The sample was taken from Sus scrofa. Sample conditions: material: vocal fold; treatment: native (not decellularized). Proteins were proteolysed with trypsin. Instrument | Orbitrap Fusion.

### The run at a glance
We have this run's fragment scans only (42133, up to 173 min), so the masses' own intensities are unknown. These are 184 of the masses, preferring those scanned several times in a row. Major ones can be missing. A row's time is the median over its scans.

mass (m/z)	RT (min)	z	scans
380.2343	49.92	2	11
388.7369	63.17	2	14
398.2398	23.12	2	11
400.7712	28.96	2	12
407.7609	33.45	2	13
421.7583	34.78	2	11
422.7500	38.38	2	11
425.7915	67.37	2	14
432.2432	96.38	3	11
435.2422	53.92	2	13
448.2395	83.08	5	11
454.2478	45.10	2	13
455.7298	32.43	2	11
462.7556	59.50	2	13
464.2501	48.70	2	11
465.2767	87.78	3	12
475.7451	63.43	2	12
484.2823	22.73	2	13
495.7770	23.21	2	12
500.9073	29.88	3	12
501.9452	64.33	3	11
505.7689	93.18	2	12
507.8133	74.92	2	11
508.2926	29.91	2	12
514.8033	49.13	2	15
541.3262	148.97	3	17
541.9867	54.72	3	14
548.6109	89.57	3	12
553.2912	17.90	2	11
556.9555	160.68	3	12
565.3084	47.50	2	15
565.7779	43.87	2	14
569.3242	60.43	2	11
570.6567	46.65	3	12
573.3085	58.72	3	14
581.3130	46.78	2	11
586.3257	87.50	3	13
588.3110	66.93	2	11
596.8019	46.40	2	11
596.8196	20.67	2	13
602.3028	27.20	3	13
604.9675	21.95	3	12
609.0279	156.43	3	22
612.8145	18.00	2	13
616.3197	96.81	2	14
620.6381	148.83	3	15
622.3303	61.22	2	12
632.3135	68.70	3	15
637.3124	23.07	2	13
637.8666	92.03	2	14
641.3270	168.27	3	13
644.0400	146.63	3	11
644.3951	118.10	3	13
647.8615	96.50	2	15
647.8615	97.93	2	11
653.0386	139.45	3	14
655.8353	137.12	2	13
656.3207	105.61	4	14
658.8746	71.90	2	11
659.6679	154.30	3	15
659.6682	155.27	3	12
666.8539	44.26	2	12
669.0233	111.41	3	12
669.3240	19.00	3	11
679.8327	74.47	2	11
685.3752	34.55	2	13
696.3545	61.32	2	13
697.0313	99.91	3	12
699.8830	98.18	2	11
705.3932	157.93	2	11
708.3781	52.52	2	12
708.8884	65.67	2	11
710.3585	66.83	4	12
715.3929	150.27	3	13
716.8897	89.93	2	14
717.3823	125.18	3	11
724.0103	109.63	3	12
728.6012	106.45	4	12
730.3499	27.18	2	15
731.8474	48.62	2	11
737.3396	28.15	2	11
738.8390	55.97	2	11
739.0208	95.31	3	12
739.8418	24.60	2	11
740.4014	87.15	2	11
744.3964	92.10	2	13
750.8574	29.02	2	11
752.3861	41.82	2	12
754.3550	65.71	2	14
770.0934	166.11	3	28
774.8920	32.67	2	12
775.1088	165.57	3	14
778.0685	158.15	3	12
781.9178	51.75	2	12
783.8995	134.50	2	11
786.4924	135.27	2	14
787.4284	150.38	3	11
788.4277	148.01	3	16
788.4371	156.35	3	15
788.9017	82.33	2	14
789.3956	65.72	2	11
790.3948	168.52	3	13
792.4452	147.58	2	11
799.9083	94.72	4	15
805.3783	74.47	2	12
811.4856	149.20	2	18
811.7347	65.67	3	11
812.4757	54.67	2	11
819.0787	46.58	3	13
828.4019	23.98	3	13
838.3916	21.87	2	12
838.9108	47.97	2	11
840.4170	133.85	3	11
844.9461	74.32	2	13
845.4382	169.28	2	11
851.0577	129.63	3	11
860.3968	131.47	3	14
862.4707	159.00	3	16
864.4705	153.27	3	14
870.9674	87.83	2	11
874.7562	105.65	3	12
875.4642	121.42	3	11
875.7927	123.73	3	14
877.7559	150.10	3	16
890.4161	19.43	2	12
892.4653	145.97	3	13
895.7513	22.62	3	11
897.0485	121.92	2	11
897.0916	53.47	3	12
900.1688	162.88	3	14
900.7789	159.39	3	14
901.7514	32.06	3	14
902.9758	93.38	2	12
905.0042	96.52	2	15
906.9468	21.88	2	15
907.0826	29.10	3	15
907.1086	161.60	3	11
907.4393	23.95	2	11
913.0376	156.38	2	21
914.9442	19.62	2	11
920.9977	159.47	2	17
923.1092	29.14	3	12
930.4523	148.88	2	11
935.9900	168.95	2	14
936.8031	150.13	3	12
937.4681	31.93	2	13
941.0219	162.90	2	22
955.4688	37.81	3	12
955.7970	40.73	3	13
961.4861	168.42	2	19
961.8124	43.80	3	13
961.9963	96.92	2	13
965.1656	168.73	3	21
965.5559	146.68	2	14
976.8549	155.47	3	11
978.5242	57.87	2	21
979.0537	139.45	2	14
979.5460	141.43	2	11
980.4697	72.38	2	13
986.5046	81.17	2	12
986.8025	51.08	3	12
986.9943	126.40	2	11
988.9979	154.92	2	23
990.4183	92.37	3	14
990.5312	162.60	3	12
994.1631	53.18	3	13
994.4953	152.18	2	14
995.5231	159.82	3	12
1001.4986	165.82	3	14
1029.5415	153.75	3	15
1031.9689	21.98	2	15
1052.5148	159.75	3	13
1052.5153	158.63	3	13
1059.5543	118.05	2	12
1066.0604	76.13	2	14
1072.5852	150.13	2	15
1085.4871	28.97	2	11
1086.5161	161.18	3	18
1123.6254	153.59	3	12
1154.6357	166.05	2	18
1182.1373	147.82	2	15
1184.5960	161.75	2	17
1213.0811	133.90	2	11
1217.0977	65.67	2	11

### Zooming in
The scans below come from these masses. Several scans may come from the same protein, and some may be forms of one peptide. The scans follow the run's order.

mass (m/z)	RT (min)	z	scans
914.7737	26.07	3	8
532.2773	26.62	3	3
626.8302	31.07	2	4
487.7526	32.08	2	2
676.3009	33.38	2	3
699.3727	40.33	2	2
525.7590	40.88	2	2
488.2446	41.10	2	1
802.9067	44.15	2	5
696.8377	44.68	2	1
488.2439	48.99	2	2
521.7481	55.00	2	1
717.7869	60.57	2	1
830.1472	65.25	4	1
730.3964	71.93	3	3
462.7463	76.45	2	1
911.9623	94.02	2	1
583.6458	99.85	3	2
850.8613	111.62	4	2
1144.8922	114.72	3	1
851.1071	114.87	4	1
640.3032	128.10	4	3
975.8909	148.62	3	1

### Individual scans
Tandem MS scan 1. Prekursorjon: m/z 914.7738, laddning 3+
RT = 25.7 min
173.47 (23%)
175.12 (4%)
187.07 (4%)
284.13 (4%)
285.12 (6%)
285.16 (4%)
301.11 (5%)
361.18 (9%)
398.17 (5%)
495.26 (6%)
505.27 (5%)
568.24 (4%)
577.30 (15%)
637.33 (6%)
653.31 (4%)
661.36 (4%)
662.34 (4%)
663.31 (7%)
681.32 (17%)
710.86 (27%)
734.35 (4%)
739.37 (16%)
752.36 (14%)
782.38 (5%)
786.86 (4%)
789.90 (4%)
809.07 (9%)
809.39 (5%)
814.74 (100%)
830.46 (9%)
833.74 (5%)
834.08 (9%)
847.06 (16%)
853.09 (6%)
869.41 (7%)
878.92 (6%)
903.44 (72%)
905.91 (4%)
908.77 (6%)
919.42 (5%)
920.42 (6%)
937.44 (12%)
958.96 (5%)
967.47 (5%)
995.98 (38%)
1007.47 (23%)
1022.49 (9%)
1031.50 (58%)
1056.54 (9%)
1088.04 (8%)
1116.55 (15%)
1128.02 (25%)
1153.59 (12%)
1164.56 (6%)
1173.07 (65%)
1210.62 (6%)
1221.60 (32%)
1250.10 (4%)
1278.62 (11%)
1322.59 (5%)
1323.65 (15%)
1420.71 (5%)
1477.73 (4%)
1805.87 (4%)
Identified fragments: -
Peptide matches: no peptide assigned

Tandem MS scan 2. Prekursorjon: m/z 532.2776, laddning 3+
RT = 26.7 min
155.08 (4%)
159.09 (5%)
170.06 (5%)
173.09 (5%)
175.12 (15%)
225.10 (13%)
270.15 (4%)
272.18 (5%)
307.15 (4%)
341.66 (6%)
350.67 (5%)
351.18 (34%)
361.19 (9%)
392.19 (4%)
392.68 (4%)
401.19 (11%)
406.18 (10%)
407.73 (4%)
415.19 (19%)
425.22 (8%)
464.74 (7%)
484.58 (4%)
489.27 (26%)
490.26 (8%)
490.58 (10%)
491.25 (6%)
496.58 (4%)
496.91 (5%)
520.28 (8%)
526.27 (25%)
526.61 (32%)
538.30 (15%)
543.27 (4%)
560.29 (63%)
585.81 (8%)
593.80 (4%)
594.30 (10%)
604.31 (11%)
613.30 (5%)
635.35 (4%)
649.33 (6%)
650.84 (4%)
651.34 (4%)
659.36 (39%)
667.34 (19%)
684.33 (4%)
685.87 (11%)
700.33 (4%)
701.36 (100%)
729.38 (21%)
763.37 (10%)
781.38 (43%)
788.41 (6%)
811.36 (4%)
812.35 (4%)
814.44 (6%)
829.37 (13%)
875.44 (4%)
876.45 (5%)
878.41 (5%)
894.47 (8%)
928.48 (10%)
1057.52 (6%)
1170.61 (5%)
Identified fragments: 175.12 -> y1 | 604.31 -> y5 | 701.36 -> y6 | 351.18 -> y6++ | 814.44 -> y7 | 407.73 -> y7++ | 928.48 -> y8 | 1057.52 -> y9 | 1170.61 -> y10 | 585.81 -> y10++ | 635.35 -> y11++ | 685.87 -> y12++ | 729.38 -> y13++ | 225.10 -> b2 | 425.22 -> b4 | 538.30 -> b5 | 667.34 -> b6 | 781.38 -> b7 | 894.47 -> b8 | 684.33 -> y6-NH3 | 649.33 -> b6-H2O | 763.37 -> b7-H2O | 876.45 -> b8-H2O | 526.27 -> precursor-H2O+++ | 526.61 -> precursor-H2O+++ 13C
Peptide matches:
  HSTVLENLPDKADR (prob. 0.99)
Protein: Serotransferrin (TF, P09571)

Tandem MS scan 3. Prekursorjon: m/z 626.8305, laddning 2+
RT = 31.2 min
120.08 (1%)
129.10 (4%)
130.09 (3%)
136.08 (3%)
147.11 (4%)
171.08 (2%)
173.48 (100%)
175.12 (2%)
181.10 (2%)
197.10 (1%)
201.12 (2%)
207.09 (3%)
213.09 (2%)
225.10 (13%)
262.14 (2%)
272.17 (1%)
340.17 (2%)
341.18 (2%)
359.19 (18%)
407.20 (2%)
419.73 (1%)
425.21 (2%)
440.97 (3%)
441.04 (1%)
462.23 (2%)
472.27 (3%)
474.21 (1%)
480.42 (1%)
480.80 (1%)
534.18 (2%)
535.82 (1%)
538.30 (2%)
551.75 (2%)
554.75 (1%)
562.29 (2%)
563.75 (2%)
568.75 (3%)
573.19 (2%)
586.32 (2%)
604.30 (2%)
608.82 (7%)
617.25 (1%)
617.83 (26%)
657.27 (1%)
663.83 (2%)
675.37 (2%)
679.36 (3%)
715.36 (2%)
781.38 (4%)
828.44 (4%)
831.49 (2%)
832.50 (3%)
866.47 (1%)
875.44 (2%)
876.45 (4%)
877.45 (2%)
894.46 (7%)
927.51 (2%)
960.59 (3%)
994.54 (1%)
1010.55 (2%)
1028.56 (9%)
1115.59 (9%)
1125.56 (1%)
Against scan 2, this peptide measures about 342.16 Da lighter. Recurring here: that scan's b2, b4, b5, b7 and b8. Moved by the same mass: that scan's y5 to 262.14 (y2 here), y6 to 359.19 (y3 here), y7 to 472.27 (y4 here), y8 to 586.32 (y5 here), y9 to 715.36 (y6 here).
Identified fragments: 147.11 -> y1 | 262.14 -> y2 | 359.19 -> y3 | 472.27 -> y4 | 586.32 -> y5 | 715.36 -> y6 | 828.44 -> y7 | 927.51 -> y8 | 1028.56 -> y9 | 1115.59 -> y10 | 225.10 -> b2 | 425.21 -> b4 | 538.30 -> b5 | 781.38 -> b7 | 894.46 -> b8 | 129.10 -> y1-H2O | 130.09 -> y1-NH3 | 341.18 -> y3-H2O | 1010.55 -> y9-H2O | 207.09 -> b2-H2O | 407.20 -> b4-H2O | 876.45 -> b8-H2O | 877.45 -> b8-NH3 | 197.10 -> a2 | 866.47 -> a8 | 617.83 -> precursor-H2O++ | 201.12 -> internal TV | 213.09 -> internal PD
Peptide matches:
  HSTVLENLPDK (prob. 0.99)
Protein: Serotransferrin (TF, P09571)

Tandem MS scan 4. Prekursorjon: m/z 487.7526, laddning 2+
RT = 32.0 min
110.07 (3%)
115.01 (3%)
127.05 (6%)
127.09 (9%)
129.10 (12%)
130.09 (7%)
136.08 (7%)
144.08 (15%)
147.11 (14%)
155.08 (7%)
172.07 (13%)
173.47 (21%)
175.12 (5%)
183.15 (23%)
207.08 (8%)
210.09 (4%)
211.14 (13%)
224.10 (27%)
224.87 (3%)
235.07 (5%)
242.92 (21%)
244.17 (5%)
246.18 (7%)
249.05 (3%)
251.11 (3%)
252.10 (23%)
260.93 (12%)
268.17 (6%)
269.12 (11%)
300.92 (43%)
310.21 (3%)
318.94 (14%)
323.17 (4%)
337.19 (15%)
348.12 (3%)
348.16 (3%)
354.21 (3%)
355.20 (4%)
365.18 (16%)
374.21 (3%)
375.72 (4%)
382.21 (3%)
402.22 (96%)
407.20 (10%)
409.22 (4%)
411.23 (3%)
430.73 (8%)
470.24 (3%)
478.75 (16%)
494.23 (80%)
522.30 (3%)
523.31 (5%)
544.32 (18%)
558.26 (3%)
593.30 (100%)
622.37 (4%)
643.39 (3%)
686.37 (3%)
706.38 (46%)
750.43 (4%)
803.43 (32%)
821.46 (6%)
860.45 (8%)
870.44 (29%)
Identified fragments: 147.11 -> y1 | 246.18 -> y2 | 407.20 -> y3 | 494.23 -> y4 | 593.30 -> y5 | 706.38 -> y6 | 803.43 -> y7 | 402.22 -> y7++ | 860.45 -> y8 | 430.73 -> y8++ | 172.07 -> b2 | 269.12 -> b3 | 382.21 -> b4 | 129.10 -> y1-H2O | 130.09 -> y1-NH3 | 251.11 -> b3-H2O | 252.10 -> b3-NH3 | 365.18 -> b4-NH3 | 144.08 -> a2 | 354.21 -> a4 | 478.75 -> precursor-H2O++ | 127.09 -> internal GP-CO | 155.08 -> internal GP | 183.15 -> internal PL-CO | 211.14 -> internal PL | 249.05 -> internal SC(+58.01) | 268.17 -> internal GPL | 310.21 -> internal PLV | 348.12 -> internal VSC(+58.01) | 558.26 -> internal PLVSC(+58.01)
Peptide matches:
  NGPLVSC(+58.01)VK (prob. 0.99)
Protein: Serotransferrin (TF, P09571)

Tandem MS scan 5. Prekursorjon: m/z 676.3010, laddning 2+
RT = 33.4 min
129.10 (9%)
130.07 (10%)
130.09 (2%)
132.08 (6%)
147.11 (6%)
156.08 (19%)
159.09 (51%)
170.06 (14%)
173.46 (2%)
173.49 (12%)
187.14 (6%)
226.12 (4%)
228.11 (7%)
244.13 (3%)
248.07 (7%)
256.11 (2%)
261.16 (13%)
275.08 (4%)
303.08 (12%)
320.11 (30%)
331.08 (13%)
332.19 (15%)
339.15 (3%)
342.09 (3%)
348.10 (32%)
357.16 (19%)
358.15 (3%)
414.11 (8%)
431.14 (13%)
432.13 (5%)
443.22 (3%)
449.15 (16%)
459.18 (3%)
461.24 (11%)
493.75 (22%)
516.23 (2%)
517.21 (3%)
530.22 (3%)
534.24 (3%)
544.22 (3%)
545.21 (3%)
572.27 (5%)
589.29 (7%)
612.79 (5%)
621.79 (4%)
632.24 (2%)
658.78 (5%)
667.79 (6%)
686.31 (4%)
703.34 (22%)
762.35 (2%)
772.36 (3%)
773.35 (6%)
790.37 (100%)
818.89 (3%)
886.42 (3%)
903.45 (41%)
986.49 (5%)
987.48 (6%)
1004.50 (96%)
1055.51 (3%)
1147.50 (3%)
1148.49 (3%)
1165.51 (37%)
Identified fragments: 147.11 -> y1 | 261.16 -> y2 | 332.19 -> y3 | 461.24 -> y4 | 589.29 -> y5 | 703.34 -> y6 | 790.37 -> y7 | 903.45 -> y8 | 1004.50 -> y9 | 1165.51 -> y10 | 348.10 -> b2 | 449.15 -> b3 | 129.10 -> y1-H2O | 130.09 -> y1-NH3 | 244.13 -> y2-NH3 | 443.22 -> y4-H2O | 572.27 -> y5-NH3 | 686.31 -> y6-NH3 | 772.36 -> y7-H2O | 773.35 -> y7-NH3 | 886.42 -> y8-NH3 | 986.49 -> y9-H2O | 987.48 -> y9-NH3 | 493.75 -> y9-H2O++ | 1147.50 -> y10-H2O | 1148.49 -> y10-NH3 | 431.14 -> b3-H2O | 544.22 -> b4-H2O | 320.11 -> a2 | 667.79 -> precursor-NH3++ | 459.18 -> internal SNQE | 159.09 -> W immonium
Peptide matches:
  WC(+58.01)TISNQEANK (prob. 0.99)
Protein: Serotransferrin (TF, P09571)

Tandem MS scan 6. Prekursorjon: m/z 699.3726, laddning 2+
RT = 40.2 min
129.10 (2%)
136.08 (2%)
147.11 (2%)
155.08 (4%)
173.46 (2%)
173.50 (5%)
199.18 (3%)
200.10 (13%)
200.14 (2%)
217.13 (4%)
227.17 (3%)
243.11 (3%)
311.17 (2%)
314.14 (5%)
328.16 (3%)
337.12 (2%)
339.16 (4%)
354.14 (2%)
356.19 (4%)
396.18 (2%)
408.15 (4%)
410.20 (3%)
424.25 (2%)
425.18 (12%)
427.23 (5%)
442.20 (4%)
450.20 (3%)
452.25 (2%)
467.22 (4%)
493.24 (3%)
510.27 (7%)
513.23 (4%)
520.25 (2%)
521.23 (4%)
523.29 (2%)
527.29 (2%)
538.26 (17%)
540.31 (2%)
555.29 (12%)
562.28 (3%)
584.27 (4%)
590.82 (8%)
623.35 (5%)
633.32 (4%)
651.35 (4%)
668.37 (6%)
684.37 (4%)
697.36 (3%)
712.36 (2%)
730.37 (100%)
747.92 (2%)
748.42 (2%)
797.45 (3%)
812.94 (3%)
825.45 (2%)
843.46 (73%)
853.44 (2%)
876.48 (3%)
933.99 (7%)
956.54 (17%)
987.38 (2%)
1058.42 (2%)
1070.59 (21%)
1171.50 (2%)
Identified fragments: 633.32 -> y5 | 730.37 -> y6 | 843.46 -> y7 | 956.54 -> y8 | 442.20 -> b5 | 555.29 -> b6 | 668.37 -> b7 | 712.36 -> y6-H2O | 825.45 -> y7-H2O
Peptide matches:
  MAPAALLPSWGQR (prob. 0.70)
Protein: Large ribosomal subunit protein uL3m (A0A8D1XDJ9), if the peptide is right

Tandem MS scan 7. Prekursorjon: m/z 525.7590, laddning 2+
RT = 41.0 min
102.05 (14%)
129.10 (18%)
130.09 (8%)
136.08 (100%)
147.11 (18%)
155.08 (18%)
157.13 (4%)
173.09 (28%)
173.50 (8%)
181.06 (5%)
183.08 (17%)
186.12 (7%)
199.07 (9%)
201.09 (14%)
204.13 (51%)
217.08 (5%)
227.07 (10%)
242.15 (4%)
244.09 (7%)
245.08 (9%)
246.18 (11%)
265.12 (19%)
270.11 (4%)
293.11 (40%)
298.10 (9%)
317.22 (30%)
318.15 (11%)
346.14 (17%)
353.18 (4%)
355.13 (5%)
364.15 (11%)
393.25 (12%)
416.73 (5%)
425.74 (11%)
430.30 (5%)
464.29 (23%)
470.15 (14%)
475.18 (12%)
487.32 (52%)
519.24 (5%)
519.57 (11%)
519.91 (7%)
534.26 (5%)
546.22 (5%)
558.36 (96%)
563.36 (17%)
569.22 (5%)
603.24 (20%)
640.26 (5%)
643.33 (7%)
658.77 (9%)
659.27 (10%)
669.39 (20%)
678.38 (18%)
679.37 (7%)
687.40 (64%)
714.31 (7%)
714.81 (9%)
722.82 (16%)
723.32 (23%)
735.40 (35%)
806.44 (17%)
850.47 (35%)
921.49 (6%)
Identified fragments: 147.11 -> y1 | 246.18 -> y2 | 393.25 -> y3 | 464.29 -> y4 | 563.36 -> y5 | 678.38 -> y6 | 735.40 -> y7 | 806.44 -> y8 | 245.08 -> b2 | 129.10 -> y1-H2O | 130.09 -> y1-NH3 | 227.07 -> b2-H2O | 298.10 -> b3-H2O | 355.13 -> b4-H2O | 470.15 -> b5-H2O | 569.22 -> b6-H2O | 640.26 -> b7-H2O | 102.05 -> a1 | 217.08 -> a2 | 244.09 -> internal DAG
Peptide matches:
  EDAGDVAFVK (prob. 0.99)
Protein: Serotransferrin (TF, P09571)
Likely co-fragmented peptide: EAYEAGLIGK (2+, m/z 525.78): 201.09 -> b2 | 204.13 -> y2 | 317.22 -> y3 | 364.15 -> b3 | 430.30 -> y4 | 487.32 -> y5 | 558.36 -> y6 | 687.40 -> y7 | 850.47 -> y8

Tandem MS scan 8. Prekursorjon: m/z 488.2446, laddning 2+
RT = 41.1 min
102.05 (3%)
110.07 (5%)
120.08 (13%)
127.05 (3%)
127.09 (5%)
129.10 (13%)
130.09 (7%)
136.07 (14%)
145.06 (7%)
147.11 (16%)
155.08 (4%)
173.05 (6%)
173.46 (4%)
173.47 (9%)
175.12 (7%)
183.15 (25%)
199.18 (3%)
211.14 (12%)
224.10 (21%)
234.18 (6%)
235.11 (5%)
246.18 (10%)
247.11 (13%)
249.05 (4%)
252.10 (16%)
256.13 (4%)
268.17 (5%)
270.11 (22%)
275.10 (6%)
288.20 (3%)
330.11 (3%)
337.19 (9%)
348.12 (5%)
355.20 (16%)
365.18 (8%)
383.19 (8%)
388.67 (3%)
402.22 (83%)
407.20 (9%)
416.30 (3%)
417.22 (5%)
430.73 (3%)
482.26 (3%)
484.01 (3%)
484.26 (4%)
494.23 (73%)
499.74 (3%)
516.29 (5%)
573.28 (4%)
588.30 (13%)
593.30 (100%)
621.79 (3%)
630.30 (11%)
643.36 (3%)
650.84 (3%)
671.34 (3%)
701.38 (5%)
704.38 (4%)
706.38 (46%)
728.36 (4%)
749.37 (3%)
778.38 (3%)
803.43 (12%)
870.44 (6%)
Relative to scan 4, the neutral mass is about 0.98 Da heavier. Recurring here: that scan's y2, y3, y4, y5, y6, y7, y7++ and y8++. Moved by the same mass: scan 4's b2 to 173.05, b3 to 270.11, b4 to 383.19.
Identified fragments: 147.11 -> y1 | 246.18 -> y2 | 407.20 -> y3 | 494.23 -> y4 | 593.30 -> y5 | 706.38 -> y6 | 803.43 -> y7 | 402.22 -> y7++ | 430.73 -> y8++ | 173.05 -> b2 | 270.11 -> b3 | 383.19 -> b4 | 482.26 -> b5 | 129.10 -> y1-H2O | 130.09 -> y1-NH3 | 252.10 -> b3-H2O | 365.18 -> b4-H2O | 145.06 -> a2 | 355.20 -> a4 | 127.09 -> internal GP-CO | 155.08 -> internal GP | 183.15 -> internal PL-CO | 211.14 -> internal PL | 249.05 -> internal SC(+58.01) | 268.17 -> internal GPL | 330.11 -> internal VSC(+58.01)-H2O | 348.12 -> internal VSC(+58.01)
Peptide matches:
  N(+0.98)GPLVSC(+58.01)VK (prob. 0.99)
Protein: Serotransferrin (TF, P09571)

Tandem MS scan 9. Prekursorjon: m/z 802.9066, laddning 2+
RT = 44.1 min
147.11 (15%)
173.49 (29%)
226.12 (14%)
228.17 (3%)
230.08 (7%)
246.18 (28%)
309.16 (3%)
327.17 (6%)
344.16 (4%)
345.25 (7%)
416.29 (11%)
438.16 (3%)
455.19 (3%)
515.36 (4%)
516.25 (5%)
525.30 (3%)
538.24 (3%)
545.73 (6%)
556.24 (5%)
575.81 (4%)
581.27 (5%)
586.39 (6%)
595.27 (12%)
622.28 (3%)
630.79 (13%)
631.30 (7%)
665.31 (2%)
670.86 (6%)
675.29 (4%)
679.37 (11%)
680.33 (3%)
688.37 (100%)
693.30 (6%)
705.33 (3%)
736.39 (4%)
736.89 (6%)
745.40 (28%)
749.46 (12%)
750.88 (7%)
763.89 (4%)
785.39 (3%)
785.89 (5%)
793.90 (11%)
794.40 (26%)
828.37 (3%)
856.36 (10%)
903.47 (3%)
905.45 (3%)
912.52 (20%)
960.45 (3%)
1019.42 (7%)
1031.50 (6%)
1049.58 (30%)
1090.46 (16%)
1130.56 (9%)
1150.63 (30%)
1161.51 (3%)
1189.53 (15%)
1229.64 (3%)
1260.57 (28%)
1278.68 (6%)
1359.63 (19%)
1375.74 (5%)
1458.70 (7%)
Identified fragments: 147.11 -> y1 | 246.18 -> y2 | 345.25 -> y3 | 416.29 -> y4 | 515.36 -> y5 | 586.39 -> y6 | 749.46 -> y7 | 912.52 -> y8 | 1049.58 -> y9 | 525.30 -> y9++ | 1150.63 -> y10 | 575.81 -> y10++ | 1278.68 -> y11 | 1375.74 -> y12 | 688.37 -> y12++ | 745.40 -> y13++ | 230.08 -> b2 | 455.19 -> b4 | 556.24 -> b5 | 693.30 -> b6 | 856.36 -> b7 | 1019.42 -> b8 | 1090.46 -> b9 | 545.73 -> b9++ | 1189.53 -> b10 | 595.27 -> b10++ | 1260.57 -> b11 | 630.79 -> b11++ | 1359.63 -> b12 | 1458.70 -> b13 | 228.17 -> y2-H2O | 679.37 -> y12-H2O++ | 736.39 -> y13-H2O++ | 736.89 -> y13-NH3++ | 438.16 -> b4-NH3 | 675.29 -> b6-H2O | 665.31 -> a6 | 828.37 -> a7 | 793.90 -> precursor-H2O++ | 794.40 -> precursor-NH3++ | 226.12 -> internal PQ | 309.16 -> internal PQT-H2O | 327.17 -> internal PQT
Peptide matches:
  DNPQTHYYAVAVVK (prob. 0.99)
Protein: Serotransferrin (TF, P09571)

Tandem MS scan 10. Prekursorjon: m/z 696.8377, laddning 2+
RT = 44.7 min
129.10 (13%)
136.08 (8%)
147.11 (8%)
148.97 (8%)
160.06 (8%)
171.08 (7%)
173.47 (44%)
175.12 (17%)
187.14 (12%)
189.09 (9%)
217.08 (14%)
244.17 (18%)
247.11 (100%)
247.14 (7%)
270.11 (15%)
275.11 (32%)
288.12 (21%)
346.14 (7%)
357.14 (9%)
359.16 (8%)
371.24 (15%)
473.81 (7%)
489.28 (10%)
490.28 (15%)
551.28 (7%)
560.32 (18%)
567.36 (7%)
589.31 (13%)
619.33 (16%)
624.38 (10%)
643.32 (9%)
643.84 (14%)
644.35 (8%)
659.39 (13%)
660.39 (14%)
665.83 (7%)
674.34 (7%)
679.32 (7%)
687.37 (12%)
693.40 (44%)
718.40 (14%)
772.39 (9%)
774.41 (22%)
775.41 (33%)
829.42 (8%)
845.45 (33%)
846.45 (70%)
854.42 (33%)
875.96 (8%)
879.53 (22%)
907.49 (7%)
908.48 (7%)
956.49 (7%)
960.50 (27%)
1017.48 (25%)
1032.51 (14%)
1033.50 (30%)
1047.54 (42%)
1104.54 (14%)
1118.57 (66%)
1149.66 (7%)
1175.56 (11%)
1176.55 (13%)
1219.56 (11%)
Identified fragments: 147.11 -> y1 | 490.28 -> y4 | 619.33 -> y5 | 718.40 -> y6 | 846.45 -> y7 | 960.50 -> y8 | 1047.54 -> y9 | 1118.57 -> y10 | 275.11 -> b2 | 346.14 -> b3 | 129.10 -> y1-H2O | 829.42 -> y7-NH3 | 551.28 -> y10-NH3++ | 247.11 -> a2
Peptide matches:
  C(+58.01)IASNQVETLEK (prob. 0.99)
Protein: Leucine-rich PPR motif-containing protein, mitochondrial (LRPPRC, A0A8D1Z031)

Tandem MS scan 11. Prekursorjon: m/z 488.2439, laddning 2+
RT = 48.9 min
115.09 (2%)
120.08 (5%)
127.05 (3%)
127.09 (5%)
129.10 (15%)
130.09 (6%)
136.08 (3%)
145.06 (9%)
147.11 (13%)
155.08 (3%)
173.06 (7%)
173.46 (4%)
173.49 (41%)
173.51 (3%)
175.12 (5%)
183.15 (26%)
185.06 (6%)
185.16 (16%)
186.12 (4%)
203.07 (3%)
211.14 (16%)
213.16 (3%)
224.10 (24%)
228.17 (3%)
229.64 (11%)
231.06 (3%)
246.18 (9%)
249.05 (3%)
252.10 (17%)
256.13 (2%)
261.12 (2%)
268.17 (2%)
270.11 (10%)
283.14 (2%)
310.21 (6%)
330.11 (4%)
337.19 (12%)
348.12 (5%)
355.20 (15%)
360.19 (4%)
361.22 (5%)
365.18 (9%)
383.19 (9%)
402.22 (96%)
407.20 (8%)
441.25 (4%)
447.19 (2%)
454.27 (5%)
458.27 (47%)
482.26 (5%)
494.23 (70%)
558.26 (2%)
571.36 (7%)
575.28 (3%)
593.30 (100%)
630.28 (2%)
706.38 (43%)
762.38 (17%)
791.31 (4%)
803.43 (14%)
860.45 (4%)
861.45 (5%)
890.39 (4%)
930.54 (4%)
Same precursor as scan 8, but 8 min later. Recurring here: scan 8's y1, y2, y3, y4, y5, y6, y7 and y7++.
Identified fragments: 147.11 -> y1 | 246.18 -> y2 | 407.20 -> y3 | 494.23 -> y4 | 593.30 -> y5 | 706.38 -> y6 | 803.43 -> y7 | 402.22 -> y7++ | 860.45 -> y8 | 173.06 -> b2 | 270.11 -> b3 | 383.19 -> b4 | 482.26 -> b5 | 129.10 -> y1-H2O | 130.09 -> y1-NH3 | 228.17 -> y2-H2O | 575.28 -> y5-H2O | 252.10 -> b3-H2O | 365.18 -> b4-H2O | 145.06 -> a2 | 355.20 -> a4 | 454.27 -> a5 | 127.09 -> internal GP-CO | 155.08 -> internal GP | 183.15 -> internal PL-CO | 185.16 -> internal LV-CO | 211.14 -> internal PL | 213.16 -> internal LV | 249.05 -> internal SC(+58.01) | 268.17 -> internal GPL | 310.21 -> internal PLV | 330.11 -> internal VSC(+58.01)-H2O | 348.12 -> internal VSC(+58.01) | 447.19 -> internal VSC(+58.01)V | 558.26 -> internal PLVSC(+58.01)
Peptide matches:
  N(+0.98)GPLVSC(+58.01)VK (prob. 0.99)
Protein: Serotransferrin (TF, P09571)

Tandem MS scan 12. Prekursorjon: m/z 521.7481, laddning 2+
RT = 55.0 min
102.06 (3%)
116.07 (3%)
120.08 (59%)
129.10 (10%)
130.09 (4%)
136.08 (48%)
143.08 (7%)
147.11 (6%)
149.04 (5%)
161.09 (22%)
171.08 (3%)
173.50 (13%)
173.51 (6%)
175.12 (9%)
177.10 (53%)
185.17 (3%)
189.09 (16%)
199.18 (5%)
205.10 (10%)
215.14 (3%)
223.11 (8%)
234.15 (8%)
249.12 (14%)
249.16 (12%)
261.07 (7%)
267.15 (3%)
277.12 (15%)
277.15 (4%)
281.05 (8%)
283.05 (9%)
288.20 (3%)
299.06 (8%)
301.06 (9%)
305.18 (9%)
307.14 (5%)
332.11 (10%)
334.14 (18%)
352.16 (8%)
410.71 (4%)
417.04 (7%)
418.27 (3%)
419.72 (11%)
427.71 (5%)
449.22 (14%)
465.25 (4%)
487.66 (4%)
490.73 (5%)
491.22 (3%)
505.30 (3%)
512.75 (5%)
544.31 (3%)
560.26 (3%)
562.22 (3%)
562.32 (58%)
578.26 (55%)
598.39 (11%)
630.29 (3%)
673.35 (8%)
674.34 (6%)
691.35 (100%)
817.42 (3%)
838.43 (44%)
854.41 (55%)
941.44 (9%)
Identified fragments: 175.12 -> y1 | 288.20 -> y2 | 449.22 -> y3 | 578.26 -> y4 | 691.35 -> y5 | 854.41 -> y6 | 427.71 -> y6++ | 941.44 -> y7 | 189.09 -> b2 | 171.08 -> b2-H2O | 334.14 -> b3-H2O | 161.09 -> a2 | 512.75 -> precursor-H2O++ | 249.16 -> internal YL-CO | 277.15 -> internal YL | 102.06 -> E immonium | 136.08 -> Y immonium
Peptide matches:
  TSYLEC(+58.01)IR (prob. 0.99)
Protein: a variant or close relative of Serotransferrin (TF, P09571)

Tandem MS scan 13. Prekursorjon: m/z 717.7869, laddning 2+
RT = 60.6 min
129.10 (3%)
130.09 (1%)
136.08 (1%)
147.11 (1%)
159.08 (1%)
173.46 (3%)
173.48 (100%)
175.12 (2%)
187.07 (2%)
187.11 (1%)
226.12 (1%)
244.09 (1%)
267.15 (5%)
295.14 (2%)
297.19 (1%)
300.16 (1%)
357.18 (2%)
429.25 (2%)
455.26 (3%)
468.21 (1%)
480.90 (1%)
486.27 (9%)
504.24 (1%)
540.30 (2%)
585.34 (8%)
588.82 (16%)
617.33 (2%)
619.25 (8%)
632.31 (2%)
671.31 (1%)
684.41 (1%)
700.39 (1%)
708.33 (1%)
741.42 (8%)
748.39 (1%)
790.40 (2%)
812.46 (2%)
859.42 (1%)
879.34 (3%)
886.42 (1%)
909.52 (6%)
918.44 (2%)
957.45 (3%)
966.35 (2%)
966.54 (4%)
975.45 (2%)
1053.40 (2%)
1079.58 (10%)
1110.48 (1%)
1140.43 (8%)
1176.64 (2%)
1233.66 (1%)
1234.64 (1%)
Identified fragments: 175.12 -> y1 | 619.25 -> y5 | 879.34 -> y7 | 1053.40 -> y9 | 1140.43 -> y10 | 295.14 -> b2 | 267.15 -> a2
Peptide matches:
  FFSSSC(+58.01)VPC(+58.01)ADR (prob. 0.90)
Protein: a variant or close relative of Serotransferrin (TF, P09571)

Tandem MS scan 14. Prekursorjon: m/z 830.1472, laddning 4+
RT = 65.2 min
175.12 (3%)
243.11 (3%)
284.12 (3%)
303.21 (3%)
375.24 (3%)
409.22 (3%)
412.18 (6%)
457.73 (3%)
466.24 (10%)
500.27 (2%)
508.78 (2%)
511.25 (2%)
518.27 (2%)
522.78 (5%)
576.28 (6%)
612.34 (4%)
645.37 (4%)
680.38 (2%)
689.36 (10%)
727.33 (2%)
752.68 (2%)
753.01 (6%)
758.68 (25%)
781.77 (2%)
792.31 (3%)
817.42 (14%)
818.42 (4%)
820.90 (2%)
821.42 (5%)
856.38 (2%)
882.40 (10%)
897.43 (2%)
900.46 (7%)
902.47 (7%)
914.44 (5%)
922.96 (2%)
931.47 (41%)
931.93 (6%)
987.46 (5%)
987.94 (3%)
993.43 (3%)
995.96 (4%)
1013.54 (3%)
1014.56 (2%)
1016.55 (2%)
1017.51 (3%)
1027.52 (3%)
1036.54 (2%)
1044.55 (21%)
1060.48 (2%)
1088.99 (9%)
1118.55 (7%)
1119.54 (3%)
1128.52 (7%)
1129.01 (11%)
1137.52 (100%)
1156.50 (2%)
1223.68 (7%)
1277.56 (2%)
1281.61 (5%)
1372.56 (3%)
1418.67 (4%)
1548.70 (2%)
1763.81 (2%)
Identified fragments: 175.12 -> y1 | 375.24 -> y3 | 645.37 -> y6 | 902.47 -> y8 | 1017.51 -> y9 | 1118.55 -> y10 | 1281.61 -> y11 | 1418.67 -> y12 | 1763.81 -> y15 | 882.40 -> y15++ | 931.93 -> y16++ | 995.96 -> y17++ | 1060.48 -> y18++ | 1088.99 -> y19++ | 1137.52 -> y20++ | 758.68 -> y20+++ | 576.28 -> b5 | 689.36 -> b6 | 817.42 -> b7 | 409.22 -> b7++ | 931.47 -> b8 | 466.24 -> b8++ | 1044.55 -> b9 | 522.78 -> b9++ | 821.42 -> b15++ | 987.46 -> y17-NH3++ | 1128.52 -> y20-H2O++ | 1129.01 -> y20-NH3++ | 412.18 -> b4-NH3 | 914.44 -> b8-NH3 | 457.73 -> b8-NH3++ | 1027.52 -> b9-NH3 | 1016.55 -> a9 | 243.11 -> internal QN | 284.12 -> internal PGE | 511.25 -> internal PGEQV
Peptide matches:
  KGNEFLQNIPGEQVSEEHYTDEQGNVVTR (prob. 0.99)
Protein: Ankyrin-1 (A0A8D1Q199)

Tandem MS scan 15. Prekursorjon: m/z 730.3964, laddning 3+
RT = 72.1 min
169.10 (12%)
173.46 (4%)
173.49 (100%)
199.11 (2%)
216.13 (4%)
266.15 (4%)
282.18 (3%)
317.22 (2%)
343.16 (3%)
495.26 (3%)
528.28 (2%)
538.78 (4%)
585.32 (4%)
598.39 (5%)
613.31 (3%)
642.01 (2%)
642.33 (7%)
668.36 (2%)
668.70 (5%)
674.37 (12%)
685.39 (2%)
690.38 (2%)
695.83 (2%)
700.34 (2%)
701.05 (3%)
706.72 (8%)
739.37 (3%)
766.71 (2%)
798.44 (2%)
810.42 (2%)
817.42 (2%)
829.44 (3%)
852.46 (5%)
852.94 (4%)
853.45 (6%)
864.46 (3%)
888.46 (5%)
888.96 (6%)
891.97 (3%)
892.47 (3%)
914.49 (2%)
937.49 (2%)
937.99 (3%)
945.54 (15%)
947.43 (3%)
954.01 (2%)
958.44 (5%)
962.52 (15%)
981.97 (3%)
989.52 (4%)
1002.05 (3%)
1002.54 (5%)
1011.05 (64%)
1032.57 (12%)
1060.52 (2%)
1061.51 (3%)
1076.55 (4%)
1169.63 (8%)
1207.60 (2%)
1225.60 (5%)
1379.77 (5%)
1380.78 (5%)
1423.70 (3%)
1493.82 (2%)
Identified fragments: 317.22 -> y3 | 598.39 -> y6 | 945.54 -> y9 | 1032.57 -> y10 | 1169.63 -> y11 | 585.32 -> y11++ | 1379.77 -> y13 | 690.38 -> y13++ | 1493.82 -> y14 | 864.46 -> y16++ | 962.52 -> y18++ | 642.01 -> y18+++ | 1011.05 -> y19++ | 674.37 -> y19+++ | 706.72 -> y20+++ | 169.10 -> b2 | 266.15 -> b3 | 810.42 -> b8 | 954.01 -> y18-NH3++ | 1002.05 -> y19-H2O++ | 1002.54 -> b10-H2O | 892.47 -> b17-H2O++ | 282.18 -> internal PLA | 528.28 -> internal PPVAY | 1380.78 -> y13 13C
Peptide matches:
  APPPVAYNPIHSPSYPLAAVK (prob. 0.99)
Protein: Synaptopodin-2 (SYNPO2, A0A4X1V8J5)

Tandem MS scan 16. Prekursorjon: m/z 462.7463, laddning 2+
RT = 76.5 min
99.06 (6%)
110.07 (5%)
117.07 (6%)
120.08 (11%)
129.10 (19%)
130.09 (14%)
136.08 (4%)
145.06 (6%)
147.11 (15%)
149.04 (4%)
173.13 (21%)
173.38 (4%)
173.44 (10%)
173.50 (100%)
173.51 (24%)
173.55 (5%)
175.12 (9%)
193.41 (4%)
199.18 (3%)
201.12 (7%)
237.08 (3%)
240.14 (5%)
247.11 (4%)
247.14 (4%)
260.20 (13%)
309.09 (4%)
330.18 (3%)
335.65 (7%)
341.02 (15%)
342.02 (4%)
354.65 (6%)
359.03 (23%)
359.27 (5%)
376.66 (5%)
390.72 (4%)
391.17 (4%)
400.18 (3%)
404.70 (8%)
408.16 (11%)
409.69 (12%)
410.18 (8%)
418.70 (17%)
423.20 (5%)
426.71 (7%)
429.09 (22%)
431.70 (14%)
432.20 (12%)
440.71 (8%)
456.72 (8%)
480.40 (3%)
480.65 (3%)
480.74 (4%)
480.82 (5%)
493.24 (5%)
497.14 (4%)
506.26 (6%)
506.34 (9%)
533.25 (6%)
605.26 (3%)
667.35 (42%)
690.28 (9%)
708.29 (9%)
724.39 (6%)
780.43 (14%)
Identified fragments: 147.11 -> y1 | 260.20 -> y2 | 359.27 -> y3 | 506.34 -> y4 | 667.35 -> y5 | 780.43 -> y6 | 390.72 -> y6++ | 145.06 -> b2 | 129.10 -> y1-H2O | 130.09 -> y1-NH3 | 240.14 -> b3-H2O | 117.07 -> a2 | 408.16 -> internal C(+58.01)FV | 120.08 -> F immonium
Peptide matches:
  GSLC(+58.01)FVLK (prob. 0.99)
Protein: a variant or close relative of Ankyrin-1 (A0A8D1Q199)

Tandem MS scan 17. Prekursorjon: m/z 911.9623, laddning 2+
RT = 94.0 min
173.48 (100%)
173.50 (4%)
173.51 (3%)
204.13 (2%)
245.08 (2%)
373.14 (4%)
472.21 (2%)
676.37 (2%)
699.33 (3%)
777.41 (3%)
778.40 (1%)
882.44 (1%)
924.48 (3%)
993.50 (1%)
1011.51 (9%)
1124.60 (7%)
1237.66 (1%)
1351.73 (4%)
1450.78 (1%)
Identified fragments: 204.13 -> y2 | 676.37 -> y7 | 777.41 -> y8 | 924.48 -> y9 | 1011.51 -> y10 | 1124.60 -> y11 | 1351.73 -> y13 | 1450.78 -> y14 | 245.08 -> b2 | 373.14 -> b3 | 472.21 -> b4 | 699.33 -> b6 | 993.50 -> y10-H2O
Peptide matches:
  DEQVNLLSFTGSTQVGK (prob. 0.99)
Protein: Alpha-aminoadipic semialdehyde dehydrogenase (A0A481AQ46)

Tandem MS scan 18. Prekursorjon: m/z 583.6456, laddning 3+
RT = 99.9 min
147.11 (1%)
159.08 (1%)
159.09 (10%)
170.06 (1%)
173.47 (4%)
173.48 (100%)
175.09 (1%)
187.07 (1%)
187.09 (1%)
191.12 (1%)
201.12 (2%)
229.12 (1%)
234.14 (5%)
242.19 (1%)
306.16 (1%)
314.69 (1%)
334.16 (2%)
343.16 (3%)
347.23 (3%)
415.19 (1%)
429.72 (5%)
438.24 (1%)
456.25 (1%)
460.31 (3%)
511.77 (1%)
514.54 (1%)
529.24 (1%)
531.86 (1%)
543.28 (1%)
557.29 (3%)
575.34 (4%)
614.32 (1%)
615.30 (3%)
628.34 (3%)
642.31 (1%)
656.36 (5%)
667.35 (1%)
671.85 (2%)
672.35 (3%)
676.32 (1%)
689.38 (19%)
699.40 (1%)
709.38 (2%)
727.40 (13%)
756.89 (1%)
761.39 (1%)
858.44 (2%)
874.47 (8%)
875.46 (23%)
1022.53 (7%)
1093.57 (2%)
Identified fragments: 147.11 -> y1 | 234.14 -> y2 | 347.23 -> y3 | 460.31 -> y4 | 575.34 -> y5 | 689.38 -> y6 | 875.46 -> y7 | 438.24 -> y7++ | 1022.53 -> y8 | 511.77 -> y8++ | 1093.57 -> y9 | 242.19 -> b2 | 557.29 -> b5 | 656.36 -> b6 | 727.40 -> b7 | 874.47 -> b8 | 672.35 -> y6-NH3 | 858.44 -> y7-NH3 | 429.72 -> y7-NH3++ | 709.38 -> b7-H2O | 699.40 -> a7 | 159.08 -> internal GE-CO | 187.07 -> internal GE | 201.12 -> internal LS | 229.12 -> internal EV | 306.16 -> internal FW-CO | 334.16 -> internal FW | 343.16 -> internal NDL | 456.25 -> internal NDLL | 529.24 -> internal WNDL | 159.09 -> W immonium
Peptide matches:
  LKGEEVAFWNDLLSK (prob. 0.99)
Protein: Liver carboxylesterase (Q29550)

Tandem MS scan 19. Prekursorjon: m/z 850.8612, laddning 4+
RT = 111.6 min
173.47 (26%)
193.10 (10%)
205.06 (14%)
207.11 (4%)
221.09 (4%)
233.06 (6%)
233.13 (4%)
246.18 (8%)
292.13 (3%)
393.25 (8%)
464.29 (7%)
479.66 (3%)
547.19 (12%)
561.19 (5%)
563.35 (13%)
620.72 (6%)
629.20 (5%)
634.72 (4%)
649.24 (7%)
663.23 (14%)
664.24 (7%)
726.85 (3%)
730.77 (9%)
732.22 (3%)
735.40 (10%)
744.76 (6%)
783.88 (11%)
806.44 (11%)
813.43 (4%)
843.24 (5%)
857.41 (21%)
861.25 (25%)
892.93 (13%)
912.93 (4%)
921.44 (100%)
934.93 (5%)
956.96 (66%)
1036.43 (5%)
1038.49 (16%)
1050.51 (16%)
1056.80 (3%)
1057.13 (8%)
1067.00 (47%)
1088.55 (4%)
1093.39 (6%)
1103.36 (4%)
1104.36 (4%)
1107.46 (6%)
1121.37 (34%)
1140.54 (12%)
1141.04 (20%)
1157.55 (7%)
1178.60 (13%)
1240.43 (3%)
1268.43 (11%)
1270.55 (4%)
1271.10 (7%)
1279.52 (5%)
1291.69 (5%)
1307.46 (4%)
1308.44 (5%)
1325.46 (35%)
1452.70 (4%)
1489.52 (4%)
Against scan 7, the neutral mass is about 2349.91 Da heavier. Recurring here: scan 7's y2, y3, y4, y5, y7 and y8.
Identified fragments: 246.18 -> y2 | 393.25 -> y3 | 464.29 -> y4 | 563.35 -> y5 | 735.40 -> y7 | 806.44 -> y8 | 1050.51 -> y10 | 1178.60 -> y11 | 1291.69 -> y12 | 1452.70 -> y13 | 726.85 -> y13++ | 783.88 -> y14++ | 857.41 -> y15++ | 892.93 -> y16++ | 921.44 -> y17++ | 956.96 -> y18++ | 1038.49 -> y19++ | 1067.00 -> y20++ | 1140.54 -> y21++ | 1056.80 -> y28+++ | 233.06 -> b2 | 861.25 -> b7 | 479.66 -> b8++ | 1121.37 -> b9 | 561.19 -> b9++ | 1268.43 -> b10 | 634.72 -> b10++ | 1325.46 -> b11 | 663.23 -> b11++ | 744.76 -> b12++ | 912.93 -> y17-NH3++ | 843.24 -> b7-H2O | 1103.36 -> b9-H2O | 205.06 -> a2 | 193.10 -> internal GY-CO | 221.09 -> internal GY | 292.13 -> internal GYA | 1057.13 -> y28+++ 13C | 1104.36 -> b9-H2O 13C | 1141.04 -> y21++ 13C
Peptide matches:
  C(+58.01)AC(+58.01)SNHEPYFGYAGAFNC(+58.01)LKEDAGDVAFVK (prob. 0.99)
Protein: Serotransferrin (TF, P09571)

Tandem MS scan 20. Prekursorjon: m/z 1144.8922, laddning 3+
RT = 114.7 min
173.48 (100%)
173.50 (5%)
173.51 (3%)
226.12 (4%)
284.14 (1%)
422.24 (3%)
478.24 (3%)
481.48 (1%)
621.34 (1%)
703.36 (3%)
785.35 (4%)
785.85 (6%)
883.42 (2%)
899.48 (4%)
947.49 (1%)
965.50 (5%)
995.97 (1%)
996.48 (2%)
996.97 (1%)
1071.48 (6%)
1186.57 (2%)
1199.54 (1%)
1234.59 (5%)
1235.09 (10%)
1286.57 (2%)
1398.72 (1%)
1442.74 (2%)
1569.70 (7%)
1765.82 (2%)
Identified fragments: 1071.48 -> y9 | 1199.54 -> y10 | 1286.57 -> y11 | 1569.70 -> y13 | 785.35 -> y13++ | 1765.82 -> y15 | 883.42 -> y15++ | 995.97 -> y17++ | 1234.59 -> y21++ | 965.50 -> b11 | 1442.74 -> b15 | 947.49 -> b11-H2O | 226.12 -> internal AGP | 422.24 -> internal PQPV | 703.36 -> internal PPPWPQ | 785.85 -> y13++ 13C | 1235.09 -> y21++ 13C
Peptide matches:
  AVSSPVAGPAQPPPWPQPVPWSQPAFYDSSER (prob. 0.60)
Protein: Synaptopodin-2 (SYNPO2, A0A4X1V8J5), if the peptide is right

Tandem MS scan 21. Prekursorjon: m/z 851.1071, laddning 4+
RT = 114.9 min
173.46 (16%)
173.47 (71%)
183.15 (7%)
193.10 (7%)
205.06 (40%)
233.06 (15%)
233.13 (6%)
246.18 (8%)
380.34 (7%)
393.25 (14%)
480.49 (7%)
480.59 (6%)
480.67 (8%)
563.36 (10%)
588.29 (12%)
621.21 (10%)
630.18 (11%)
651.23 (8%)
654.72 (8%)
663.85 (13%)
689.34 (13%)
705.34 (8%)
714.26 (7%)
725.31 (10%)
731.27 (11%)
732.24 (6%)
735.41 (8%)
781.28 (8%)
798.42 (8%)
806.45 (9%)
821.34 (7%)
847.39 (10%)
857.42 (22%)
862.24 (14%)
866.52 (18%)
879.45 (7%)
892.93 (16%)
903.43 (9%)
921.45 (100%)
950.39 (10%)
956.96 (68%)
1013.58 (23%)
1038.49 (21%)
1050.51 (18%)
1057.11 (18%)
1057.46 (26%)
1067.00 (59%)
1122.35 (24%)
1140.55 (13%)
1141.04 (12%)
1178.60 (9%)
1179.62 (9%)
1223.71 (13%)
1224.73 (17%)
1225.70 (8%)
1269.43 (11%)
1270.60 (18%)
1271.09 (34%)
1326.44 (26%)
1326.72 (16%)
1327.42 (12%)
Relative to scan 19, this peptide measures about 0.98 Da heavier. Recurring here: that scan's y11, y15++, y16++, y17++, y18++, y19++, y20++ and y21++. Moved by the same mass, divided by the ion's charge: scan 19's b7 to 862.24, b9 to 1122.35, b10 to 1269.43, b11 to 1326.44, y28+++ to 1057.11.
Identified fragments: 246.18 -> y2 | 393.25 -> y3 | 563.36 -> y5 | 735.41 -> y7 | 806.45 -> y8 | 1050.51 -> y10 | 1178.60 -> y11 | 857.42 -> y15++ | 892.93 -> y16++ | 921.45 -> y17++ | 956.96 -> y18++ | 1038.49 -> y19++ | 1067.00 -> y20++ | 1140.55 -> y21++ | 1270.60 -> y23++ | 847.39 -> y23+++ | 1057.11 -> y28+++ | 233.06 -> b2 | 862.24 -> b7 | 1122.35 -> b9 | 1269.43 -> b10 | 1326.44 -> b11 | 654.72 -> b11-H2O++ | 205.06 -> a2 | 1271.09 -> y23++ 13C
Peptide matches:
  C(+58.01)AC(+58.01)SN(+0.98)HEPYFGYAGAFNC(+58.01)LKEDAGDVAFVK (prob. 0.95)
Protein: Serotransferrin (TF, P09571)

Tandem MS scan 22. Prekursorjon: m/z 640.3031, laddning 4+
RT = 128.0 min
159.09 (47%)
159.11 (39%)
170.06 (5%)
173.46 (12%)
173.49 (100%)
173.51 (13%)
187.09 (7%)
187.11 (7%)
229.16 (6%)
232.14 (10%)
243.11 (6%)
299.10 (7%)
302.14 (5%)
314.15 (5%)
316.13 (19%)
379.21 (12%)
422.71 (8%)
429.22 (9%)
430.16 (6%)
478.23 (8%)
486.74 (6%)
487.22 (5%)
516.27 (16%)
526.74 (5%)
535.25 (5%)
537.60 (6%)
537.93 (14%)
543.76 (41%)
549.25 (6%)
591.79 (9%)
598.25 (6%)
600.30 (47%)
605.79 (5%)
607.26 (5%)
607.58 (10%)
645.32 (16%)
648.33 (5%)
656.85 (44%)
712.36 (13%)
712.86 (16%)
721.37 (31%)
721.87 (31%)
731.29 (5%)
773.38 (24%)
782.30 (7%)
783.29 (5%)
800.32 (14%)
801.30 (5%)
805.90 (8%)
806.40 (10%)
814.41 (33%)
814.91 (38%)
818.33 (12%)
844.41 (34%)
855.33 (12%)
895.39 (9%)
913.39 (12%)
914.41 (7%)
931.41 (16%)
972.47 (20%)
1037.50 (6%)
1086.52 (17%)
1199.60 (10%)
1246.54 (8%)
Identified fragments: 232.14 -> y2 | 379.21 -> y3 | 516.27 -> y4 | 645.32 -> y5 | 773.38 -> y6 | 844.41 -> y7 | 422.71 -> y7++ | 972.47 -> y8 | 486.74 -> y8++ | 1086.52 -> y9 | 543.76 -> y9++ | 1199.60 -> y10 | 600.30 -> y10++ | 656.85 -> y11++ | 721.37 -> y12++ | 814.41 -> y13++ | 648.33 -> y16+++ | 187.11 -> b2 | 302.14 -> b3 | 487.22 -> b5 | 731.29 -> b7 | 818.33 -> b8 | 931.41 -> b9 | 1246.54 -> b11 | 478.23 -> y8-NH3++ | 535.25 -> y9-NH3++ | 591.79 -> y10-NH3++ | 712.36 -> y12-H2O++ | 805.90 -> y13-NH3++ | 598.25 -> b6-H2O | 800.32 -> b8-H2O | 913.39 -> b9-H2O | 159.11 -> a2 | 243.11 -> internal NQ | 314.15 -> internal NQA | 316.13 -> internal WE | 429.22 -> internal IWE | 430.16 -> internal DGQE | 159.09 -> W immonium | 712.86 -> y12-H2O++ 13C | 721.87 -> y12++ 13C | 806.40 -> y13-NH3++ 13C | 814.91 -> y13++ 13C
Peptide matches:
  SVDGQEDSIWELLNQAQEHFGR (prob. 0.99)
Protein: Serotransferrin (TF, P09571)

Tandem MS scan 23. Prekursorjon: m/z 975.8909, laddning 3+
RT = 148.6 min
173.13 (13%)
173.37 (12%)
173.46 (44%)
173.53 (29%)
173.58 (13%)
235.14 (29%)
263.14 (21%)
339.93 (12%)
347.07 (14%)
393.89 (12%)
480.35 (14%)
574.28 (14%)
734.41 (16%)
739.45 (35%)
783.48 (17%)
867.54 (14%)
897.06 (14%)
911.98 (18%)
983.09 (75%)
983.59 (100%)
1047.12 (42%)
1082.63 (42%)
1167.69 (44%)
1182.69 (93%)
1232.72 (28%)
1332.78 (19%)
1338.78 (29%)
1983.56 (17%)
Identified fragments: 739.45 -> y7 | 867.54 -> y8 | 1182.69 -> y11 | 1338.78 -> y13 | 983.09 -> y19++ | 1047.12 -> y20++ | 1082.63 -> y21++ | 1167.69 -> y23++ | 263.14 -> b2 | 574.28 -> b5-H2O | 235.14 -> a2 | 983.59 -> y19++ 13C
Peptide matches:
  YVSLEGLAQPVAVFLGVPFAKPPLGSLR (prob. 0.90)
Protein: Liver carboxylesterase (Q29550)

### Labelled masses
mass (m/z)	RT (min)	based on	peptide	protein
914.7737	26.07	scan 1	unknown	-
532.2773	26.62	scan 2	HSTVLENLPDKADR	TF
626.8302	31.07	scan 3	HSTVLENLPDK	TF
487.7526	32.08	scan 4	NGPLVSC(+58.01)VK	TF
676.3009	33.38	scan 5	WC(+58.01)TISNQEANK	TF
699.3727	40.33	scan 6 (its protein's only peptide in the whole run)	MAPAALLPSWGQR (uncertain)	Large ribosomal subunit protein uL3m (A0A8D1XDJ9), if the peptide is right (rests on one peptide)
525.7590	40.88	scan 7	EDAGDVAFVK	TF
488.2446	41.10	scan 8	N(+0.98)GPLVSC(+58.01)VK	TF
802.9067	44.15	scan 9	DNPQTHYYAVAVVK	TF
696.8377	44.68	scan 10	C(+58.01)IASNQVETLEK	LRPPRC
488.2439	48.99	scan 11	N(+0.98)GPLVSC(+58.01)VK	TF
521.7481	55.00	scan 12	TSYLEC(+58.01)IR	a variant or close relative of TF
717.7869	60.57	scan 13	FFSSSC(+58.01)VPC(+58.01)ADR	a variant or close relative of TF
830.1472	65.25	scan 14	KGNEFLQNIPGEQVSEEHYTDEQGNVVTR	Ankyrin-1 (A0A8D1Q199)
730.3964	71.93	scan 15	APPPVAYNPIHSPSYPLAAVK	SYNPO2
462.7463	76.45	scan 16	GSLC(+58.01)FVLK	a variant or close relative of Ankyrin-1 (A0A8D1Q199)
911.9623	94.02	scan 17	DEQVNLLSFTGSTQVGK	Alpha-aminoadipic semialdehyde dehydrogenase (A0A481AQ46)
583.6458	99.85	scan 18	LKGEEVAFWNDLLSK	Liver carboxylesterase (Q29550)
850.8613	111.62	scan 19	C(+58.01)AC(+58.01)SNHEPYFGYAGAFNC(+58.01)LKEDAGDVAFVK	TF
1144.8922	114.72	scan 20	AVSSPVAGPAQPPPWPQPVPWSQPAFYDSSER (uncertain)	SYNPO2, if the peptide is right
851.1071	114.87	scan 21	C(+58.01)AC(+58.01)SN(+0.98)HEPYFGYAGAFNC(+58.01)LKEDAGDVAFVK	TF
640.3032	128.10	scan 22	SVDGQEDSIWELLNQAQEHFGR	TF
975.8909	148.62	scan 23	YVSLEGLAQPVAVFLGVPFAKPPLGSLR	Liver carboxylesterase (Q29550)

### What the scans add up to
- Scans 2, 3, 4, 5, 7, 8, 9, 11, 12, 13, 19, 21 and 22: 10 peptides of Serotransferrin (TF, P09571) or of its close relatives.
- Scans 14 and 16: 2 peptides of Ankyrin-1 (A0A8D1Q199) or of its close relatives.
- Scans 18 and 23: 2 peptides of Liver carboxylesterase (Q29550). These scans cover residues 38-65 and 538-552 of its 566 residues.